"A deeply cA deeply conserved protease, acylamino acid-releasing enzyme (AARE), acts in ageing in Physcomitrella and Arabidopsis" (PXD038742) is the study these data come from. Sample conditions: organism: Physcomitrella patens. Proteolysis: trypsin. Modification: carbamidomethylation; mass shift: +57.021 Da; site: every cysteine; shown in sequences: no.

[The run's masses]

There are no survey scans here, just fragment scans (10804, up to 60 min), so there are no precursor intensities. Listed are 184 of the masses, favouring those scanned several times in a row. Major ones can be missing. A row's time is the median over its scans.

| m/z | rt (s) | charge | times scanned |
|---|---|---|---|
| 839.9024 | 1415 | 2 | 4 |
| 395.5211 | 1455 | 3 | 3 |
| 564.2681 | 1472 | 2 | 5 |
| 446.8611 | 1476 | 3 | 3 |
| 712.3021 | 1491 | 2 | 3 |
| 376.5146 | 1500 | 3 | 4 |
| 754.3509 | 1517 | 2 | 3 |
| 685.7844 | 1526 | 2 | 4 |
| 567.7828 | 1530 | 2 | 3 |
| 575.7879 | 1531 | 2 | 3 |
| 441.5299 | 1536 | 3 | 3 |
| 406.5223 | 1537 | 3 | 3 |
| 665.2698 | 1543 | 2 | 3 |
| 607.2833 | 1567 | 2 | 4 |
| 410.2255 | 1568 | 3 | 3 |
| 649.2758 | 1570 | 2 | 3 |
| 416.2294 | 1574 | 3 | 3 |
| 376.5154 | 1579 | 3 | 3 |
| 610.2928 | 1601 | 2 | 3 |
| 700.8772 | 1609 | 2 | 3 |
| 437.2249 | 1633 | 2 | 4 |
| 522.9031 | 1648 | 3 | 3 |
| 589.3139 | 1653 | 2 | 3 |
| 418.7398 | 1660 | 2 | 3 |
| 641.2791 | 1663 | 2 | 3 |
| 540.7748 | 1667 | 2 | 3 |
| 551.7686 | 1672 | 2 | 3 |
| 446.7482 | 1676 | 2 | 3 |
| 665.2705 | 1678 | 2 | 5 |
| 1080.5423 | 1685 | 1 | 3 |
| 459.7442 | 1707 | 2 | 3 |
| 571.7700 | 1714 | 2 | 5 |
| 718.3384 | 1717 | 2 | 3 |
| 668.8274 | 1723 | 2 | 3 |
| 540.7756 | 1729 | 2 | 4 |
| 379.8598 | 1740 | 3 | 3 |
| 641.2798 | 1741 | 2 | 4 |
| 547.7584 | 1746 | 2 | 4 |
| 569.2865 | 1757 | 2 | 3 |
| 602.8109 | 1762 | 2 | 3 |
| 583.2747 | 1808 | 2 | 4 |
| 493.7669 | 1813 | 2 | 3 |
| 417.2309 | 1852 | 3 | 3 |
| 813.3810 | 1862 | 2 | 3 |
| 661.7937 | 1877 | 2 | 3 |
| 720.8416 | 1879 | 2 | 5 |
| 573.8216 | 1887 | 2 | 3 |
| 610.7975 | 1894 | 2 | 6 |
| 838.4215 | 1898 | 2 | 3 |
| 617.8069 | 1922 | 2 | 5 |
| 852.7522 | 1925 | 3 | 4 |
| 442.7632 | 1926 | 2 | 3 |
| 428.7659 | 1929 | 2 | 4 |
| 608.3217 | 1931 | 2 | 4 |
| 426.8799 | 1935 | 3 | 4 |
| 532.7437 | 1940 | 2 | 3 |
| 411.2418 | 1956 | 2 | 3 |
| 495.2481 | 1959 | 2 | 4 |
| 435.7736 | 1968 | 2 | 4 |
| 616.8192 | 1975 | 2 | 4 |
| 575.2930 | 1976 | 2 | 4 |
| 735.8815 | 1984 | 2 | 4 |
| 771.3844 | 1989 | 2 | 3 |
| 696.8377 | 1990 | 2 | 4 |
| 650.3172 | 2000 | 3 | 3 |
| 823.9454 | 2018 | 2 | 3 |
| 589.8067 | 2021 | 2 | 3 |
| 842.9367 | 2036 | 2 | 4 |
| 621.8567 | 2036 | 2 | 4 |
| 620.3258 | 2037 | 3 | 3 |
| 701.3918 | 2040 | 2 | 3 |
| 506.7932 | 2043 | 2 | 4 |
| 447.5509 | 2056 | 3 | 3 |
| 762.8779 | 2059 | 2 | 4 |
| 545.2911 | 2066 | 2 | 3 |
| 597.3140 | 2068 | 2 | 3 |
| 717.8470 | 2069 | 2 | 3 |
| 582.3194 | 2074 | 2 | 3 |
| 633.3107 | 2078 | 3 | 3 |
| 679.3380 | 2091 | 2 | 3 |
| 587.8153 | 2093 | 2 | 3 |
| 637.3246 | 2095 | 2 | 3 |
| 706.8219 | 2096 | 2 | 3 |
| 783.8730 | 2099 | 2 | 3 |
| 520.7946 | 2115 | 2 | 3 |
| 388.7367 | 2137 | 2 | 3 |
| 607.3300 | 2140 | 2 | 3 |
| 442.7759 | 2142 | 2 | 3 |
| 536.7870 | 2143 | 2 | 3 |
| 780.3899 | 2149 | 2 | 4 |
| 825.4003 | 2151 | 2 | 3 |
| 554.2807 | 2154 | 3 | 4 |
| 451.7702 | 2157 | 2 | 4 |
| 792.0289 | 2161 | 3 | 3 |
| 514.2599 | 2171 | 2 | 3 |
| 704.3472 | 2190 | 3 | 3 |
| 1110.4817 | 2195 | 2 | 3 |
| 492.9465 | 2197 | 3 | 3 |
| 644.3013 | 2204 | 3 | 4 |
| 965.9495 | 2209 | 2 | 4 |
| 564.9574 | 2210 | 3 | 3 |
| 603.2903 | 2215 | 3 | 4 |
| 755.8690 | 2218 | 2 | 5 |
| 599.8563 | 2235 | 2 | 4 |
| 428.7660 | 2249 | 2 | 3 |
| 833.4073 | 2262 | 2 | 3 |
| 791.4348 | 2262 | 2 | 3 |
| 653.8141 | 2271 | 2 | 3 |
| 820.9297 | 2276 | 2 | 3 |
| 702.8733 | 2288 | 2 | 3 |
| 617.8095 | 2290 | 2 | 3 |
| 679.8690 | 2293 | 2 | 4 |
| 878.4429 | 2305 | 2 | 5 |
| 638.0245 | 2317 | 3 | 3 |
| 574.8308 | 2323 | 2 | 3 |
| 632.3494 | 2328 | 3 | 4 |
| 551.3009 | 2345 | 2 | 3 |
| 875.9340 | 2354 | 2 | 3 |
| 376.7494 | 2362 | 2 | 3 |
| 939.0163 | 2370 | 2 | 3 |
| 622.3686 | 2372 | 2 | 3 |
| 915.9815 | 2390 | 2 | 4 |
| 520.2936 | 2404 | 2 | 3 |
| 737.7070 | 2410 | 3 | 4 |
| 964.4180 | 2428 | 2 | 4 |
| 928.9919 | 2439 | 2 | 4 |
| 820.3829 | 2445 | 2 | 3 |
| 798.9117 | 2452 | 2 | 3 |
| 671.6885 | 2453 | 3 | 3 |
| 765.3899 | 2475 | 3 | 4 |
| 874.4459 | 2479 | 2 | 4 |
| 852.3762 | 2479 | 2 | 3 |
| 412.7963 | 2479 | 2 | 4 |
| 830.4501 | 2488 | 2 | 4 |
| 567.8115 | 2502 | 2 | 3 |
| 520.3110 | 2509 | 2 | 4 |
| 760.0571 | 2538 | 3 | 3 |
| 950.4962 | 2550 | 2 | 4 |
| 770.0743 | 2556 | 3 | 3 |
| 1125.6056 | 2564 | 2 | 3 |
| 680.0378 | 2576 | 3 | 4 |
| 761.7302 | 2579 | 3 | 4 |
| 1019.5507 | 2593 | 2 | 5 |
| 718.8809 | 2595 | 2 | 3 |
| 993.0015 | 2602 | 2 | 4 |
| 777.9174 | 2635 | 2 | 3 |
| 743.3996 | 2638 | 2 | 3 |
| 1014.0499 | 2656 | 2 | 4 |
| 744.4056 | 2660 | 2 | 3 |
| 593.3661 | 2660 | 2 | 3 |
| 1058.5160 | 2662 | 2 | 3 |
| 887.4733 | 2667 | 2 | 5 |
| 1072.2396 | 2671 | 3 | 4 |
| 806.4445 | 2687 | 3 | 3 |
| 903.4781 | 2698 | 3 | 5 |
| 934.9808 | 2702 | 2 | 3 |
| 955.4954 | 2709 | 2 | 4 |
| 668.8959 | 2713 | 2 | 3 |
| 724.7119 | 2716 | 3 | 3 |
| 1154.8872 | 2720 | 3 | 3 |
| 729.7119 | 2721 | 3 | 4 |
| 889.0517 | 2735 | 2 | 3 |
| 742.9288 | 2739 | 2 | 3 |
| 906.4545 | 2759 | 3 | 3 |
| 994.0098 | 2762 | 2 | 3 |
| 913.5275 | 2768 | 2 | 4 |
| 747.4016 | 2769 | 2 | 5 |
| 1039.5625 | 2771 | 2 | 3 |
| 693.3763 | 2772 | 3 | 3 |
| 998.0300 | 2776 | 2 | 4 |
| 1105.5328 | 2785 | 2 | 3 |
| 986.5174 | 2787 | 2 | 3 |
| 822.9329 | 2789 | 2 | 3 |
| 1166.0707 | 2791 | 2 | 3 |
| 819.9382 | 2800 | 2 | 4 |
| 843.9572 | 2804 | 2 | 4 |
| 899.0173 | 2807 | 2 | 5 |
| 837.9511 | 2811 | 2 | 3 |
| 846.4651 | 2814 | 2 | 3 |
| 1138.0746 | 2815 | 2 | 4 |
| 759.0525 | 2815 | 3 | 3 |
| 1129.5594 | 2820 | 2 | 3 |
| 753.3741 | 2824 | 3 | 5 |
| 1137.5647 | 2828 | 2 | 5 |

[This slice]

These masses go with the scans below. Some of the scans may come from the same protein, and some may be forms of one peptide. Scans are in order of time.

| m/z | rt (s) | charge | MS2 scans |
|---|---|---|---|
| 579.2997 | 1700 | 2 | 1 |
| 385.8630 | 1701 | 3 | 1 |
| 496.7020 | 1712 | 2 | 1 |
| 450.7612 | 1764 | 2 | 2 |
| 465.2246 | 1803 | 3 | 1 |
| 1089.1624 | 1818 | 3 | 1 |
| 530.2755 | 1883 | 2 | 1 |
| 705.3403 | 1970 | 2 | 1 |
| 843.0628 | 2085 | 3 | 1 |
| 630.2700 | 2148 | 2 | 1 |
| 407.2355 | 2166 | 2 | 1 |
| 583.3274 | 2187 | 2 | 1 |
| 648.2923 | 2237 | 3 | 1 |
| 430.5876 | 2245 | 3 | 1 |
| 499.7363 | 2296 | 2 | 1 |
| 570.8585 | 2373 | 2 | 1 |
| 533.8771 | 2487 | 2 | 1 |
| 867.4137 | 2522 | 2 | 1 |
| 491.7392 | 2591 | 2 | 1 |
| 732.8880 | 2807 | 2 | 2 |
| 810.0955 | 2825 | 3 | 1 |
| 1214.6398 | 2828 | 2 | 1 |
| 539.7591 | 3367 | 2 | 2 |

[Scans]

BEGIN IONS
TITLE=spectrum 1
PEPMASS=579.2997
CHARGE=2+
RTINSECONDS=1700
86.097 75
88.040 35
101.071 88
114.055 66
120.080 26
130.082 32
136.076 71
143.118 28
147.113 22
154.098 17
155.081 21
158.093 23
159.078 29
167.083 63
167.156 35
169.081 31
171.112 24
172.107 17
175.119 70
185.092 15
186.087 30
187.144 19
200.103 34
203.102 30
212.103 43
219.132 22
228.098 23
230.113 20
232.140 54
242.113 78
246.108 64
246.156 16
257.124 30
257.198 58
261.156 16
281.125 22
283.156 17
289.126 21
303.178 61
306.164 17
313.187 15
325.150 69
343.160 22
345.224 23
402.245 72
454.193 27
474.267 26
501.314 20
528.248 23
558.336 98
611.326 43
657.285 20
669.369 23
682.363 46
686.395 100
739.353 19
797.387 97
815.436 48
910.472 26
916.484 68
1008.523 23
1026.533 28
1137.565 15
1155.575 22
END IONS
Peak assignments:
* 175.119 = y1
* 232.140 = y2
* 345.224 = y3
* 474.267 = y4
* 611.326 = y5
* 306.164 = y5^2+
* 682.363 = y6
* 797.387 = y7
* 910.472 = y8
* 246.108 = b3
* 158.093 = y1-NH3
* 228.098 = b3-H2O
* 1155.575 = precursor
* 86.097 = imm L/I
* 88.040 = imm D
Peptide candidates:
1) SGTIDAHELGR with an M+2 precursor | 90%
From: EF-hand domain-containing protein (LOC112286970, A0A2K1K331, Physcomitrium patens)

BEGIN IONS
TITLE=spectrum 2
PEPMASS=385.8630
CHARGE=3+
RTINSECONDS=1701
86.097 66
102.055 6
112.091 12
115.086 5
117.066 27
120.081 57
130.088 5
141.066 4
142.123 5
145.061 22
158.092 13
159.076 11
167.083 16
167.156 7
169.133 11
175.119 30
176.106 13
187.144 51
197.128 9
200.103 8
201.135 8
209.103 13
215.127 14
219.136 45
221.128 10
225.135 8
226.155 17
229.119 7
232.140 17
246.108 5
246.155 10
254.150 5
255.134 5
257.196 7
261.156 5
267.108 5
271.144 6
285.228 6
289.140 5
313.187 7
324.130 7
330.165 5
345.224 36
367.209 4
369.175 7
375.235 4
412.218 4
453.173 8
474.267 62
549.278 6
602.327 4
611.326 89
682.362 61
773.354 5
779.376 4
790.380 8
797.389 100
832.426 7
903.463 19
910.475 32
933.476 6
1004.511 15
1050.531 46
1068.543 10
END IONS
Peak assignments:
* 175.119 = y1
* 232.140 = y2
* 345.224 = y3
* 474.267 = y4
* 611.326 = y5
* 682.362 = y6
* 797.389 = y7
* 910.475 = y8
* 1068.543 = y10
* 145.061 = b2
* 246.108 = b3
* 158.092 = y1-NH3
* 779.376 = y7-H2O
* 1050.531 = y10-H2O
* 117.066 = a2
* 141.066 = internal-GT-H2O
* 159.076 = internal-GT
* 209.103 = internal-AH
* 229.119 = internal-ID
* 267.108 = internal-HE
* 324.130 = internal-DAH
* 330.165 = internal-TID
* 453.173 = internal-DAHE
* 86.097 = imm L/I
* 102.055 = imm E
Peptide candidates:
1) SGTIDAHELGR | 99%
From: EF-hand domain-containing protein (LOC112286970, A0A2K1K331, Physcomitrium patens)

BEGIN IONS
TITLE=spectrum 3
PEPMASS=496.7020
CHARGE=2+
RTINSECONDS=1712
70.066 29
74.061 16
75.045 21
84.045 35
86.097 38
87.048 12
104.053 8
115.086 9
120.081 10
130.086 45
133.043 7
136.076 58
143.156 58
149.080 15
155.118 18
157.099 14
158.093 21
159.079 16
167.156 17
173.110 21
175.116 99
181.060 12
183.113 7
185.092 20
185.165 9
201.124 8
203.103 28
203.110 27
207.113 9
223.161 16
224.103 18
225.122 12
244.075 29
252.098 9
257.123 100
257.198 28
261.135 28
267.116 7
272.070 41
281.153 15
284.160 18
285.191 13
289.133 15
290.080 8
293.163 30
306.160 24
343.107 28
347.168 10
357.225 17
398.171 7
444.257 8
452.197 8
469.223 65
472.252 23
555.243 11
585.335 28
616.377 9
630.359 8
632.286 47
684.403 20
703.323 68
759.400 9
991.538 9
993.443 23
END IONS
Peak assignments:
* 175.116 = y1
* 306.160 = y2
* 469.223 = y3
* 632.286 = y4
* 703.323 = y5
* 290.080 = b2
* 158.093 = y1-NH3
* 289.133 = y2-NH3
* 452.197 = y3-NH3
* 272.070 = b2-H2O
* 343.107 = b3-H2O
* 398.171 = internal-AYY
* 84.045 = imm E-H2O
* 104.053 = imm M
* 133.043 = imm C(cam)
* 136.076 = imm Y
Peptide candidates:
1) ECAYYMR | 99%
From: C3H1-type domain-containing protein (LOC112281296, A0A2K1KQG9, Physcomitrium patens)

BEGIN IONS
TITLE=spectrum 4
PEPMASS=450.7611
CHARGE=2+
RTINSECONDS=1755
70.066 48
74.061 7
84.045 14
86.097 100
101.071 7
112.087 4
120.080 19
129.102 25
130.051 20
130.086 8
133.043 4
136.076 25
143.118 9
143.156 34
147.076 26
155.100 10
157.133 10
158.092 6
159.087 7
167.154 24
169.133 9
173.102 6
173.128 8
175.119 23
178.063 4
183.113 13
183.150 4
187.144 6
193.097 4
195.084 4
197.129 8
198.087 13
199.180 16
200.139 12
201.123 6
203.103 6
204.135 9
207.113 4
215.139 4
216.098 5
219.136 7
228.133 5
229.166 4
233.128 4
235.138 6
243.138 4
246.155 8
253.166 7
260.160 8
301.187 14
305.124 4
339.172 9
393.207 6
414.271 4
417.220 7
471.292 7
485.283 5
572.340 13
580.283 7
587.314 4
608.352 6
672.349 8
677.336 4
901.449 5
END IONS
Peak assignments: no ion series assigned
Peptide candidates: unassigned

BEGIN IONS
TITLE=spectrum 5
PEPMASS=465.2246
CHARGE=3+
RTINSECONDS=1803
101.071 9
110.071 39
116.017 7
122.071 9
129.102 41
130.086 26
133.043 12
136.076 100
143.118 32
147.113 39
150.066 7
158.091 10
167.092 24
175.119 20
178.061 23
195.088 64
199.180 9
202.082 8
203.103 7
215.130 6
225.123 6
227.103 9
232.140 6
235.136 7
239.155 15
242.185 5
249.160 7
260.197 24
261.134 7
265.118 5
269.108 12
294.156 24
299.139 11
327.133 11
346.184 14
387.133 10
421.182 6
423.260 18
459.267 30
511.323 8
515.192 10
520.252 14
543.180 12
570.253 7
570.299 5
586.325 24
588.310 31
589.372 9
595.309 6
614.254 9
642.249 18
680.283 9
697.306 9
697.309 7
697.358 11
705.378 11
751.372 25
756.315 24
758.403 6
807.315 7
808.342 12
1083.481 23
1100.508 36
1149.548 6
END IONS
Peak assignments:
* 147.113 = y1
* 260.197 = y2
* 423.260 = y3
* 586.325 = y4
* 1100.508 = y8
* 294.156 = b3
* 520.252 = b5
* 680.283 = b6
* 808.342 = b7
* 130.086 = y1-NH3
* 242.185 = y2-H2O
* 697.358 = y5-NH3
* 1083.481 = y8-NH3
* 129.102 = a2
* 167.092 = internal-GH-CO
* 195.088 = internal-GH
* 227.103 = internal-PE
* 299.139 = internal-YY-CO
* 327.133 = internal-YY
* 387.133 = internal-PEC
* 421.182 = internal-GHPE
* 515.192 = internal-PECQ
* 101.071 = imm Q
* 110.071 = imm H
* 133.043 = imm C(cam)
* 136.076 = imm Y
Peptide candidates:
1) VGHPECQYYLK | 99%
From: C3H1-type domain-containing protein (LOC112281296, A0A2K1KQG9, Physcomitrium patens)

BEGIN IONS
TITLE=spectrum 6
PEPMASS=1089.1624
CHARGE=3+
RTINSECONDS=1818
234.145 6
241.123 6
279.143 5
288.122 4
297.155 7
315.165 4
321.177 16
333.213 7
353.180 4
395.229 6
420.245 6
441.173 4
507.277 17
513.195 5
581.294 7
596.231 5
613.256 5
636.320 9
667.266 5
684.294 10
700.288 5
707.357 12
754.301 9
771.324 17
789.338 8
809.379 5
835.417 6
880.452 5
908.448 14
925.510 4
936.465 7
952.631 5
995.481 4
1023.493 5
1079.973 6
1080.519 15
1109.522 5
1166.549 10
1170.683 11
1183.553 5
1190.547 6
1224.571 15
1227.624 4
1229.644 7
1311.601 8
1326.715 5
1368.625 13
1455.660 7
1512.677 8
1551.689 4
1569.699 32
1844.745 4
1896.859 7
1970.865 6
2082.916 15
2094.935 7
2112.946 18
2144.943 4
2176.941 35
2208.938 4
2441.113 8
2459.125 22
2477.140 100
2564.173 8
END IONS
Peak assignments:
* 234.145 = y2
* 321.177 = y3
* 420.245 = y4
* 507.277 = y5
* 636.320 = y6
* 707.357 = y7
* 835.417 = y8
* 936.465 = y9
* 1023.493 = y10
* 1080.519 = y11
* 1224.571 = y13
* 1311.601 = y14
* 1368.625 = y15
* 1455.660 = y16
* 1512.677 = y17
* 1569.699 = y18
* 1896.859 = y23
* 2082.916 = y25
* 1190.547 = y28^2+
* 2477.140 = y29
* 2564.173 = y30
* 789.338 = b9
* 1183.553 = b13
* 1551.689 = y18-H2O
* 2459.125 = y29-H2O
* 441.173 = b5-H2O
* 513.195 = b6-NH3
* 613.256 = b7-H2O
* 684.294 = b8-H2O
* 771.324 = b9-H2O
* 315.165 = internal-AATA
* 353.180 = internal-ASPP
* 395.229 = internal-PPTV
* 581.294 = internal-PPTVGE
Peptide candidates:
1) GNSEAATASPPTVGEGGGGVGGSGSGSGSTQAESVSKS | 99%
From: C3H1-type domain-containing protein (LOC112281296, A0A2K1KQG9, Physcomitrium patens)

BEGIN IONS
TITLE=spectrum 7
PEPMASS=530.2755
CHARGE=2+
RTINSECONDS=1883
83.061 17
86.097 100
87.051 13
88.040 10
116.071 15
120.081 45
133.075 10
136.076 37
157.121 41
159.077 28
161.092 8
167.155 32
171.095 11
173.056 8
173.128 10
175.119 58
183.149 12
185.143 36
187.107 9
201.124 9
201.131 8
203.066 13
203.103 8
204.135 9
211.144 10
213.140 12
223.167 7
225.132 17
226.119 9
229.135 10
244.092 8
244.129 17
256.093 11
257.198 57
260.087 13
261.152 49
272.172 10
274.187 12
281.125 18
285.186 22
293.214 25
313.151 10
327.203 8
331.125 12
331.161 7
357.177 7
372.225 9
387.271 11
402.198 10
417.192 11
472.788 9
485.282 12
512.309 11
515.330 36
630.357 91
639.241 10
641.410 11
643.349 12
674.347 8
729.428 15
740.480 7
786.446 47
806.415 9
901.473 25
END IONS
Peak assignments:
* 175.119 = y1
* 274.187 = y2
* 387.271 = y3
* 515.330 = y4
* 630.357 = y5
* 729.428 = y6
* 786.446 = y7
* 901.473 = y8
* 159.077 = b2
* 331.125 = b4
* 256.093 = b3-H2O
* 260.087 = internal-SDG
* 357.177 = internal-DQL
* 86.097 = imm L/I
* 88.040 = imm D
Peptide candidates:
1) ASDGVDQLVR | 99%
From: Large ribosomal subunit protein uL22c (LOC112285439, A0A2K1K7H4, Physcomitrium patens)

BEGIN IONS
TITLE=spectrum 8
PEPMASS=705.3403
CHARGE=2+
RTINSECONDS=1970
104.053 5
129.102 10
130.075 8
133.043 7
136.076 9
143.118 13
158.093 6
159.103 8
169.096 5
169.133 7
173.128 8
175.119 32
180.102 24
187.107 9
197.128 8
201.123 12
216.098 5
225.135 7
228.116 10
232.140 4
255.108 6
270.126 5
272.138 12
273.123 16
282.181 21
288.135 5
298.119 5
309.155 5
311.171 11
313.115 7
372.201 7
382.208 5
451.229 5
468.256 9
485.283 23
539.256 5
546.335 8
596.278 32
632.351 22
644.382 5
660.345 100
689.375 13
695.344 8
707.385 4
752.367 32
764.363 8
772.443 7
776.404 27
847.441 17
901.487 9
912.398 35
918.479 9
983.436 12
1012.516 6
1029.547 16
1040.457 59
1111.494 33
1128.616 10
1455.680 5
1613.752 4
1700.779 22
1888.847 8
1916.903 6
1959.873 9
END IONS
Peak assignments: no ion series assigned
Peptide candidates: unknown
Some peaks fit a peptide that may have been co-isolated: VSLAGACGVGGYGSR [z=2] - y1 175.119, b2 187.107, y5 539.256, y6 596.278, y7 695.344, y8 752.367, y9 912.398, y10 983.436, y11 1040.457, y12 1111.494

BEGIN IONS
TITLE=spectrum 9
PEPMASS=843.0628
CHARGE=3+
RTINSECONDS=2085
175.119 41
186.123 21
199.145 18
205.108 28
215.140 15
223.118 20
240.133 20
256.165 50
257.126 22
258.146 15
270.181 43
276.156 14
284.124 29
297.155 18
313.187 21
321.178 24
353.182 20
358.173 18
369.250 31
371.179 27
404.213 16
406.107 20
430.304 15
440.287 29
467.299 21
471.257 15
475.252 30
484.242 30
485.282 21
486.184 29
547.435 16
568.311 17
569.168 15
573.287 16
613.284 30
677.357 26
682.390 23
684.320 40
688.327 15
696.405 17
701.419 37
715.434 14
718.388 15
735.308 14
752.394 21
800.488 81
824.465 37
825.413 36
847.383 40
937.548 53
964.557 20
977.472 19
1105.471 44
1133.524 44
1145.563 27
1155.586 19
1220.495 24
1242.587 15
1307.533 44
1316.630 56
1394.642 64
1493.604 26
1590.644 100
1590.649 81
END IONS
Peak assignments:
* 321.178 = y3
* 484.242 = y4
* 613.284 = y5
* 684.320 = y6
* 847.383 = y7
* 1105.471 = y9
* 1220.495 = y10
* 1307.533 = y11
* 1493.604 = y13
* 1590.644 = y14
* 186.123 = b2
* 467.299 = b5
* 696.405 = b7
* 824.465 = b8
* 937.548 = b9
* 240.133 = b3-NH3
* 284.124 = internal-PGE
* 358.173 = internal-TQQ
* 471.257 = internal-ITQQ
* 486.184 = internal-PGESD
* 568.311 = internal-PITQQ
Peptide candidates:
1) GKAPITQQLPGESDEEYAEYSSK | 99%
From: NAD-dependent epimerase/dehydratase domain-containing protein (LOC112275182, A9SEW4, Physcomitrium patens)

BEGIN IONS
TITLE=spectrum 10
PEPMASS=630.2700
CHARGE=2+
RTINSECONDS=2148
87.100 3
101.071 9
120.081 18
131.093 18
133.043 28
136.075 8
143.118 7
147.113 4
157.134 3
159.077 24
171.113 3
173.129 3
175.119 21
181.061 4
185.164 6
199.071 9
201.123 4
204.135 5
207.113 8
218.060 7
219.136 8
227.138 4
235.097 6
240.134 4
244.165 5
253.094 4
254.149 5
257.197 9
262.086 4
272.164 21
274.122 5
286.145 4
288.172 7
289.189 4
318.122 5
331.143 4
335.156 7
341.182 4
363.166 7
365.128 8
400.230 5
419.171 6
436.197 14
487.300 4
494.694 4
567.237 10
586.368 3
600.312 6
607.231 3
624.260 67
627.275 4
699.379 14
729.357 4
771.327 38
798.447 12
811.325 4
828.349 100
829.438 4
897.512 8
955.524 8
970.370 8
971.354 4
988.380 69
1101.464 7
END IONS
Peak assignments:
* 175.119 = y1
* 436.197 = y3
* 567.237 = y4
* 624.260 = y5
* 771.327 = y6
* 828.349 = y7
* 988.380 = y8
* 494.694 = y8^2+
* 1101.464 = y9
* 159.077 = b2
* 272.164 = b3
* 318.122 = y2-NH3
* 419.171 = y3-NH3
* 607.231 = y5-NH3
* 811.325 = y7-NH3
* 970.370 = y8-H2O
* 971.354 = y8-NH3
* 254.149 = b3-H2O
* 244.165 = a3
* 143.118 = internal-GL-CO
* 171.113 = internal-GL
* 218.060 = internal-CG
* 262.086 = internal-TC
* 274.122 = internal-LC
* 331.143 = internal-GLC
* 365.128 = internal-CGF
* 120.081 = imm F
* 133.043 = imm C(cam)
Peptide candidates:
1) TGLCGFGMTCR | 99%
From: C3H1-type domain-containing protein (LOC112281296, A0A2K1KQG9, Physcomitrium patens)

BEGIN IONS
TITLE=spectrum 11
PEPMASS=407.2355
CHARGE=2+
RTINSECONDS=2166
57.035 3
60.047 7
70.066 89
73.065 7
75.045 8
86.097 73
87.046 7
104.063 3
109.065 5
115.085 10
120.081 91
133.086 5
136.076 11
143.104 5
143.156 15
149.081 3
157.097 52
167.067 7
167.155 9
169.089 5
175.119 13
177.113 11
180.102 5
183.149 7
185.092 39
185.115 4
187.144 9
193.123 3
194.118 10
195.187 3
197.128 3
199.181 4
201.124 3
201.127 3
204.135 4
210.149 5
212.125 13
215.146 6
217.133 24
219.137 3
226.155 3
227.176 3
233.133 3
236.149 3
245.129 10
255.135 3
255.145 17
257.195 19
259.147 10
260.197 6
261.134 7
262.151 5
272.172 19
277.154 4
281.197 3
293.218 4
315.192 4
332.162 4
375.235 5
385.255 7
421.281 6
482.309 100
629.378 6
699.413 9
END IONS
Peak assignments:
* 175.119 = y1
* 272.172 = y2
* 385.255 = y3
* 482.309 = y4
* 629.378 = y5
* 315.192 = y5^2+
* 185.092 = b2
* 332.162 = b3
* 255.145 = y2-NH3
* 157.097 = a2
* 217.133 = internal-PF-CO
* 245.129 = internal-PF
* 70.066 = imm P
* 86.097 = imm L/I
* 120.081 = imm F
Peptide candidates:
1) SPFPLPR | 99%
From: C3H1-type domain-containing protein (LOC112281296, A0A2K1KQG9, Physcomitrium patens)

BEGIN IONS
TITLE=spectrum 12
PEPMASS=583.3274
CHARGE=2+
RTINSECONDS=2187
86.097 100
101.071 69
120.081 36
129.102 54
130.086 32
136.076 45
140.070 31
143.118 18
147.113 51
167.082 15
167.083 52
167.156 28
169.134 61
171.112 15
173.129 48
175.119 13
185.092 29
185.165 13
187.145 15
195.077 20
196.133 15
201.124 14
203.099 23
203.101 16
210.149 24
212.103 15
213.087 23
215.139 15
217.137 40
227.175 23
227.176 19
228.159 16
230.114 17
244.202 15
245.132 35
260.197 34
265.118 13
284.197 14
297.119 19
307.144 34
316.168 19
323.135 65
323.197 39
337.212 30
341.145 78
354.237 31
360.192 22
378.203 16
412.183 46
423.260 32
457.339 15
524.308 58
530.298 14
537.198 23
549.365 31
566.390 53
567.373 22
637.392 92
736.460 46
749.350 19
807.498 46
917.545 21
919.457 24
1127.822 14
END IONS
Peak assignments:
* 147.113 = y1
* 260.197 = y2
* 423.260 = y3
* 524.308 = y4
* 637.392 = y5
* 736.460 = y6
* 807.498 = y7
* 129.102 = y1-H2O
* 130.086 = y1-NH3
* 917.545 = y8-H2O
* 213.087 = b2-H2O
* 341.145 = b3-H2O
* 412.183 = b4-H2O
* 203.101 = a2
* 284.197 = internal-AVL
* 360.192 = internal-LTY-H2O
* 378.203 = internal-LTY
* 86.097 = imm L/I
* 101.071 = imm Q
* 136.076 = imm Y
Peptide candidates:
1) ETQAVLTYIK | 99%
From: Large ribosomal subunit protein uL22c (LOC112285439, A0A2K1K7H4, Physcomitrium patens)
Another precursor seems to contribute: LMAVLVDDCK [z=2] - b2 245.132, y2 307.144, b3 316.168, y4 537.198, y6 749.350, y8 919.457

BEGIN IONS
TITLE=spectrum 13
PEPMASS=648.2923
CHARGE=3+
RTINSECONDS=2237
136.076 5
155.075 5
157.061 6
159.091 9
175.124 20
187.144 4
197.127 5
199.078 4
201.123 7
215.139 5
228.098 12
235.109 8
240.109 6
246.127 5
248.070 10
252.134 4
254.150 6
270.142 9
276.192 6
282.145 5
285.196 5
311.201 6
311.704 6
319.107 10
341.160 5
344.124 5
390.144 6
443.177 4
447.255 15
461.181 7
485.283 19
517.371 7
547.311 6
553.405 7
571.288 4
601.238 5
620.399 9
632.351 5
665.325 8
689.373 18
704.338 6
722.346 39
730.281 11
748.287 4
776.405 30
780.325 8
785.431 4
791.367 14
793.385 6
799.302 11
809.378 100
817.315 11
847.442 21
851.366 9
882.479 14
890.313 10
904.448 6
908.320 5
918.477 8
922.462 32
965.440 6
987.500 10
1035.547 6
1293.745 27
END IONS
Peak assignments: no ion series assigned
Peptide candidates: not identified

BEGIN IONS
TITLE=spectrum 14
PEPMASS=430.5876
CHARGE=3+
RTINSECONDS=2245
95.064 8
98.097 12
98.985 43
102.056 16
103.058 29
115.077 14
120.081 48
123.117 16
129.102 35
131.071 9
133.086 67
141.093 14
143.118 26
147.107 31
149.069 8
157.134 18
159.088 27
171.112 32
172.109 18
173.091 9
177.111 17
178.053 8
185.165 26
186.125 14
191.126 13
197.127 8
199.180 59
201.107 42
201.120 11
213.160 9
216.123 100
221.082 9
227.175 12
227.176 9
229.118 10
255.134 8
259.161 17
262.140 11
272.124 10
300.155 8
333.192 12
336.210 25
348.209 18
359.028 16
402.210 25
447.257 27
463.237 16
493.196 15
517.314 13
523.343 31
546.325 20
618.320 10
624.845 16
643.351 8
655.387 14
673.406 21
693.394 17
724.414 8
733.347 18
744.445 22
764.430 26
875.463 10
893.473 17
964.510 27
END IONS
Peak assignments:
* 262.140 = y2
* 447.257 = y4
* 546.325 = y5
* 693.394 = y6
* 764.430 = y7
* 893.473 = y8
* 964.510 = y9
* 227.175 = b2
* 129.102 = y1-H2O
* 875.463 = y8-H2O
* 199.180 = a2
* 272.124 = internal-AEA
* 300.155 = internal-VAE
* 102.056 = imm E
* 120.081 = imm F
Peptide candidates:
1) LIVAEAFVGKDK | 99%
From: Large ribosomal subunit protein uL22c (LOC112285439, A0A2K1K7H4, Physcomitrium patens)

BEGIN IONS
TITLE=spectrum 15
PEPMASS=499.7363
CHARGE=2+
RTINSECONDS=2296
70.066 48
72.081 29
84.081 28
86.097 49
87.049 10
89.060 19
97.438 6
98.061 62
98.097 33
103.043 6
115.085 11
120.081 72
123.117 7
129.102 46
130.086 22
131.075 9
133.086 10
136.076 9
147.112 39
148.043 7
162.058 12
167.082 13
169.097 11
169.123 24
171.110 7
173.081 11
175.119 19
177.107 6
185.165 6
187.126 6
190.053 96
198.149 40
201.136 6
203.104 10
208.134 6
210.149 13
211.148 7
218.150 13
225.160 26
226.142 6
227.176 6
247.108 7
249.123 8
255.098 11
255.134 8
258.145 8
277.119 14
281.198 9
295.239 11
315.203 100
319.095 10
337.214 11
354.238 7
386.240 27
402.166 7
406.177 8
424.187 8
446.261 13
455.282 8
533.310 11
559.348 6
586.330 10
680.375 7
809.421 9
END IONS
Peak assignments:
* 147.112 = y1
* 218.150 = y2
* 315.203 = y3
* 386.240 = y4
* 533.310 = y5
* 680.375 = y6
* 809.421 = y7
* 190.053 = b1
* 319.095 = b2
* 129.102 = y1-H2O
* 130.086 = y1-NH3
* 255.098 = b2-CH4SO
* 402.166 = b3-CH4SO
* 162.058 = a1
* 406.177 = internal-EFF-H2O
* 424.187 = internal-EFF
* 70.066 = imm P
* 84.081 = imm K-NH3
* 120.081 = imm F
Peptide candidates:
1) [+42.0106]-M[+15.9949]EFFAPAK | 99%
From: C3H1-type domain-containing protein (LOC112281296, A0A2K1KQG9, Physcomitrium patens)

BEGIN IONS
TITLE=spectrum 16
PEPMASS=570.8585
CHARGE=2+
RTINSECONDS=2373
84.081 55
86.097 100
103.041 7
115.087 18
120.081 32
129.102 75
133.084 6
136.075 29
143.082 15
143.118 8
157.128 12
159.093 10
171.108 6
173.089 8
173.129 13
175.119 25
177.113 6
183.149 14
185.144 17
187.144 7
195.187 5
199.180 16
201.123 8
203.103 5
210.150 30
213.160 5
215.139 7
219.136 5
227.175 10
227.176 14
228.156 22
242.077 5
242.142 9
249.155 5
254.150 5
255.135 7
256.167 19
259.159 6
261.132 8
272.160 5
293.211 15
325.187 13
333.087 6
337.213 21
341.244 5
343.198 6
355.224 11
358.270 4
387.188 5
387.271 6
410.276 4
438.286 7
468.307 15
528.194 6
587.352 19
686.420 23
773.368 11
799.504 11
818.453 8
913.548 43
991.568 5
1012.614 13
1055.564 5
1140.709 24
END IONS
Peak assignments:
* 175.119 = y1
* 387.271 = y3
* 587.352 = y5
* 686.420 = y6
* 799.504 = y7
* 913.548 = y8
* 1012.614 = y9
* 325.187 = b3-NH3
* 1140.709 = precursor
* 84.081 = imm K-NH3
* 86.097 = imm L/I
Peptide candidates:
1) KVNLVAELVR | 99%
From: Large ribosomal subunit protein uL22c (LOC112285439, A0A2K1K7H4, Physcomitrium patens)

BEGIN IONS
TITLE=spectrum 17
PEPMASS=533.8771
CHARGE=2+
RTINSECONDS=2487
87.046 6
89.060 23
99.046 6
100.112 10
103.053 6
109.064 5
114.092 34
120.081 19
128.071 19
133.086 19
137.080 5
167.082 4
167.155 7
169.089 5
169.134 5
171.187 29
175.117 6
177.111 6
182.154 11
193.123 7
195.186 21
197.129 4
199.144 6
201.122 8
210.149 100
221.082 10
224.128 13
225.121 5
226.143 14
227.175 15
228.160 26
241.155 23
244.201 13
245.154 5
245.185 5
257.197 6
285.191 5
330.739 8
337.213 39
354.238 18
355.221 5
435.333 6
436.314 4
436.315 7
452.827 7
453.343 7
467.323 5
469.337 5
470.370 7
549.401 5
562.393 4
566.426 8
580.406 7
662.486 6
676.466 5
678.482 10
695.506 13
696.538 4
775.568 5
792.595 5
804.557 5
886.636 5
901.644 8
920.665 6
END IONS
Peak assignments:
* 175.117 = y1
* 227.175 = b2
* 453.343 = b4
* 566.426 = b5
* 435.333 = b4-H2O
Peptide candidates:
1) LLLLLGRLR | 60%
From: Pentatricopeptide repeat protein (PpPPR_9, A0A2K1IGU4, Physcomitrium patens), if the peptide is right

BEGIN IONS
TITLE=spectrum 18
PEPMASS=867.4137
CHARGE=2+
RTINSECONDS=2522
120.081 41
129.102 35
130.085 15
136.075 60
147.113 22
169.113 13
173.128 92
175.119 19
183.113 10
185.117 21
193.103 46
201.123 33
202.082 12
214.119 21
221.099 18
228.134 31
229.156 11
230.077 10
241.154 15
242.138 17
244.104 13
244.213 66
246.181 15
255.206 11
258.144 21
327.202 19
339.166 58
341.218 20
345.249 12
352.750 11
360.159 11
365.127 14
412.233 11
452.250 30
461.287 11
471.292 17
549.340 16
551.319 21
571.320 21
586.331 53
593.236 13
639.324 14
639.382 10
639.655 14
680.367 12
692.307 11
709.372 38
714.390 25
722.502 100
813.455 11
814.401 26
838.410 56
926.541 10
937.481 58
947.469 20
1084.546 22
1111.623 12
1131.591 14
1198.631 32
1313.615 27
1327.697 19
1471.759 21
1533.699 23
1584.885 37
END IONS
Peak assignments:
* 147.113 = y1
* 246.181 = y2
* 345.249 = y3
* 549.340 = y5
* 709.372 = y6
* 838.410 = y7
* 937.481 = y8
* 1084.546 = y9
* 1313.615 = y11
* 1533.699 = y13
* 201.123 = b2
* 258.144 = b3
* 129.102 = y1-H2O
* 130.085 = y1-NH3
* 229.156 = y2-NH3
* 183.113 = b2-H2O
* 173.128 = a2
* 365.127 = internal-CGF
* 120.081 = imm F
* 136.075 = imm Y
Peptide candidates:
1) SIGYDNFVECGFVVK | 99%
From: EF-hand domain-containing protein (LOC112286970, A0A2K1K331, Physcomitrium patens)

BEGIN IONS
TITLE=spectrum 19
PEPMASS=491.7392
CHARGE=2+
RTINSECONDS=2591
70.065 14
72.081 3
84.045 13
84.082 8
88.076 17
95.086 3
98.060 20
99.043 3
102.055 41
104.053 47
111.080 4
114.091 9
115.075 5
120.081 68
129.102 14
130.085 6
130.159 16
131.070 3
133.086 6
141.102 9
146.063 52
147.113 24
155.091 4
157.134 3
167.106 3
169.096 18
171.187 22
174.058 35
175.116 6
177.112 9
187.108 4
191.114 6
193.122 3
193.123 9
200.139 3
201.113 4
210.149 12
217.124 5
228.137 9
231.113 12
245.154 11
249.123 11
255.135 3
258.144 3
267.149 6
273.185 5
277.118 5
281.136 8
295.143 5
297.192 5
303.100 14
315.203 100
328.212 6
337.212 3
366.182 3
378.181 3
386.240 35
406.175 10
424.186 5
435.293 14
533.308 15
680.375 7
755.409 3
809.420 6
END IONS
Compared with scan 15, the neutral mass is about 15.99 Da lighter. Shared peaks include that scan's y1, y3, y4, y5, y6 and y7. Shifted by that mass: scan 15's b1 to 174.058, b2 to 303.100.
Peak assignments:
* 147.113 = y1
* 315.203 = y3
* 386.240 = y4
* 533.308 = y5
* 680.375 = y6
* 809.420 = y7
* 174.058 = b1
* 303.100 = b2
* 129.102 = y1-H2O
* 130.085 = y1-NH3
* 200.139 = y2-H2O
* 297.192 = y3-H2O
* 146.063 = a1
* 141.102 = internal-AP-CO
* 169.096 = internal-AP
* 249.123 = internal-EF-CO
* 267.149 = internal-FF-CO
* 277.118 = internal-EF
* 295.143 = internal-FF
* 366.182 = internal-FFA
* 406.175 = internal-EFF-H2O
* 424.186 = internal-EFF
* 70.065 = imm P
* 84.045 = imm E-H2O
* 84.082 = imm K-NH3
* 102.055 = imm E
* 104.053 = imm M
* 120.081 = imm F
Peptide candidates:
1) [+42.0106]-MEFFAPAK | 99%
From: C3H1-type domain-containing protein (LOC112281296, A0A2K1KQG9, Physcomitrium patens)

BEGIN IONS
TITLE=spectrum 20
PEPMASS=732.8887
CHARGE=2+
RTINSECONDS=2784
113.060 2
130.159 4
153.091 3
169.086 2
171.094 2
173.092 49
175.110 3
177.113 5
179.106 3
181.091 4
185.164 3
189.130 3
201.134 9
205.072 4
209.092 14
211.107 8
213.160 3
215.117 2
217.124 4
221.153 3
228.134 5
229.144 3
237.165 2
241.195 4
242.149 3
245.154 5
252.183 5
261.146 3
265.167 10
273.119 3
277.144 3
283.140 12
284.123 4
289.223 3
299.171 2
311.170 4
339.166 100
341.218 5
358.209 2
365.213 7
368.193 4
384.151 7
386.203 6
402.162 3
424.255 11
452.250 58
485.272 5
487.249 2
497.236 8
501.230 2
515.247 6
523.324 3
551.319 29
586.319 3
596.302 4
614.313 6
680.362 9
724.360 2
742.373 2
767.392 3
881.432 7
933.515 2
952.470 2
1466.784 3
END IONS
Peak assignments: no ion series assigned
Peptide candidates: not identified

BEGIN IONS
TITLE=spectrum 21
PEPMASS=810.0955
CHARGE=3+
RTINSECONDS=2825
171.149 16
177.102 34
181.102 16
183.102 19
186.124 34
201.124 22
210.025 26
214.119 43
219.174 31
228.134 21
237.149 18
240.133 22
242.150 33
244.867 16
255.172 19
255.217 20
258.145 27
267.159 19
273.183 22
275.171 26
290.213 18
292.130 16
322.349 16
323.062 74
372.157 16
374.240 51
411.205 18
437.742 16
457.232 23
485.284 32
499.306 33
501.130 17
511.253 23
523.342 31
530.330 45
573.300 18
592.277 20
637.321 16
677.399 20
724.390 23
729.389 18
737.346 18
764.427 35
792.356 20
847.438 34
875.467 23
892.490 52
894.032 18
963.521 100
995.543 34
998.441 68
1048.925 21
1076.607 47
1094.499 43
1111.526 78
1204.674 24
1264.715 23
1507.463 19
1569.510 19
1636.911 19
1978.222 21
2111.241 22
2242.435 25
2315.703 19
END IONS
Peak assignments:
* 275.171 = y2
* 374.240 = y3
* 530.330 = y5
* 677.399 = y6
* 764.427 = y7
* 892.490 = y8
* 963.521 = y9
* 1076.607 = y10
* 1204.674 = y11
* 214.119 = b2
* 998.441 = b10
* 1111.526 = b11
* 258.145 = y2-NH3
* 875.467 = y8-NH3
* 437.742 = y8-H2O^2+
* 1094.499 = b11-NH3
* 186.124 = a2
* 228.134 = internal-VQ
* 242.150 = internal-LQ
* 292.130 = internal-SFG
Peptide candidates:
1) NVGPEVAESDLLQLAQSFGVVQK | 99%
From: RRM domain-containing protein (LOC112291653, A0A7I4AN12, Physcomitrium patens)

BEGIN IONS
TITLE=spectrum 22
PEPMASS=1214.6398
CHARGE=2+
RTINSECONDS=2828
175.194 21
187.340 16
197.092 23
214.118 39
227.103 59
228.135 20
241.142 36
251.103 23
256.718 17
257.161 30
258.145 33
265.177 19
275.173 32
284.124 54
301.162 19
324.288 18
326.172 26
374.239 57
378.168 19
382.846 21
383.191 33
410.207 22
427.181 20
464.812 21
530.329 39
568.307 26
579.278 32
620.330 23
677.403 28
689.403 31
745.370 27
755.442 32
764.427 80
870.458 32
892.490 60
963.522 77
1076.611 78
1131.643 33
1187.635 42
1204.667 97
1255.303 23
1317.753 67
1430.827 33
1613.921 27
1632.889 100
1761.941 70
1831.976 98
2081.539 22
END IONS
The same neutral mass as scan 21, at another charge and at about the same time. Shared peaks include that scan's y3, y5, y6, y7, y8, y9, y10 and y11.
Peak assignments:
* 275.173 = y2
* 374.239 = y3
* 530.329 = y5
* 677.403 = y6
* 764.427 = y7
* 892.490 = y8
* 963.522 = y9
* 1076.611 = y10
* 1204.667 = y11
* 1317.753 = y12
* 1430.827 = y13
* 1632.889 = y15
* 1761.941 = y16
* 214.118 = b2
* 257.161 = y2-H2O
* 258.145 = y2-NH3
* 1187.635 = y11-NH3
* 197.092 = b2-NH3
* 579.278 = b6-NH3
* 227.103 = internal-PE
* 228.135 = internal-VQ
* 284.124 = internal-GPE
* 326.172 = internal-PEV
* 383.191 = internal-VGPE
Peptide candidates:
1) NVGPEVAESDLLQLAQSFGVVQK | 99%
From: RRM domain-containing protein (LOC112291653, A0A7I4AN12, Physcomitrium patens)

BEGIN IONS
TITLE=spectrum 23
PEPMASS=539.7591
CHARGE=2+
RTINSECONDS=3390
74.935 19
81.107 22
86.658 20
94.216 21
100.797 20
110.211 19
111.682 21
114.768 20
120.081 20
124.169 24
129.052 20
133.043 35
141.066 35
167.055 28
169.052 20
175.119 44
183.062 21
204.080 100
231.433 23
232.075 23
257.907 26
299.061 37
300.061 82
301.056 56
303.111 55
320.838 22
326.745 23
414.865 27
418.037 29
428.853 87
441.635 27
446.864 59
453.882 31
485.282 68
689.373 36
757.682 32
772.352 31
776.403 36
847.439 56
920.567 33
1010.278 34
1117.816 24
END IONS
Peak assignments: no ion series assigned
Peptide candidates: no reliable match

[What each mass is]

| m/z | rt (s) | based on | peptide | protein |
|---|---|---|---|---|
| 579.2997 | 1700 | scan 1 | SGTIDAHELGR with an M+2 precursor | EF-hand domain-containing protein (A0A2K1K331) |
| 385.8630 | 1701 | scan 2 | SGTIDAHELGR | EF-hand domain-containing protein (A0A2K1K331) |
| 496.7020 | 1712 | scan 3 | ECAYYMR | C3H1-type domain-containing protein (A0A2K1KQG9) |
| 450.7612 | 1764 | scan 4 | unknown | - |
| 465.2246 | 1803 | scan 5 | VGHPECQYYLK | C3H1-type domain-containing protein (A0A2K1KQG9) |
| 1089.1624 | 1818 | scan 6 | GNSEAATASPPTVGEGGGGVGGSGSGSGSTQAESVSKS | C3H1-type domain-containing protein (A0A2K1KQG9) |
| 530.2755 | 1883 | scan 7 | ASDGVDQLVR | Large ribosomal subunit protein uL22c (A0A2K1K7H4) |
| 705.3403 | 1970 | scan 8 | unknown | - |
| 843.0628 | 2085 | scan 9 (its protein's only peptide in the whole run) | GKAPITQQLPGESDEEYAEYSSK | NAD-dependent epimerase/dehydratase domain-containing protein (A9SEW4) (rests on one peptide) |
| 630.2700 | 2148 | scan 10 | TGLCGFGMTCR | C3H1-type domain-containing protein (A0A2K1KQG9) |
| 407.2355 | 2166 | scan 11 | SPFPLPR | C3H1-type domain-containing protein (A0A2K1KQG9) |
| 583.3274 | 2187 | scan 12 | ETQAVLTYIK | Large ribosomal subunit protein uL22c (A0A2K1K7H4) |
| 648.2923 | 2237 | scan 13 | unknown | - |
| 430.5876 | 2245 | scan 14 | LIVAEAFVGKDK | Large ribosomal subunit protein uL22c (A0A2K1K7H4) |
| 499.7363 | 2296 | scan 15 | [+42.0106]-M[+15.9949]EFFAPAK | C3H1-type domain-containing protein (A0A2K1KQG9) |
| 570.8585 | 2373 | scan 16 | KVNLVAELVR | Large ribosomal subunit protein uL22c (A0A2K1K7H4) |
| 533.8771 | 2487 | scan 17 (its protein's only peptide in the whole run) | LLLLLGRLR (uncertain) | Pentatricopeptide repeat protein (A0A2K1IGU4), if the peptide is right (rests on one peptide) |
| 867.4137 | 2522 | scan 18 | SIGYDNFVECGFVVK | EF-hand domain-containing protein (A0A2K1K331) |
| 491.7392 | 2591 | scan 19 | [+42.0106]-MEFFAPAK | C3H1-type domain-containing protein (A0A2K1KQG9) |
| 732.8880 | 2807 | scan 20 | unknown | - |
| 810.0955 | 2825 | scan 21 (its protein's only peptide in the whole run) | NVGPEVAESDLLQLAQSFGVVQK | RRM domain-containing protein (A0A7I4AN12) (rests on one peptide) |
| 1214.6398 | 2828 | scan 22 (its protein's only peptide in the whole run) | NVGPEVAESDLLQLAQSFGVVQK | RRM domain-containing protein (A0A7I4AN12) (rests on one peptide) |
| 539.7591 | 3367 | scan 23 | unknown | - |

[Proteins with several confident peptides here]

- Scans 1, 2 and 18: 2 peptides of EF-hand domain-containing protein (LOC112286970, A0A2K1K331, Physcomitrium patens). These scans cover residues 154-164 and 261-275 of its 309 residues.
- Scans 3, 5, 6, 10, 11, 15 and 19: 6 peptides of C3H1-type domain-containing protein (LOC112281296, A0A2K1KQG9, Physcomitrium patens). These scans cover residues 1-8, 110-120, 144-154, 194-200, 255-261 and 484-521 of its 521 residues.
- Scans 7, 12, 14 and 16: 4 peptides of Large ribosomal subunit protein uL22c (LOC112285439, A0A2K1K7H4, Physcomitrium patens). These scans cover residues 95-104, 130-139, 144-153 and 197-208 of its 292 residues.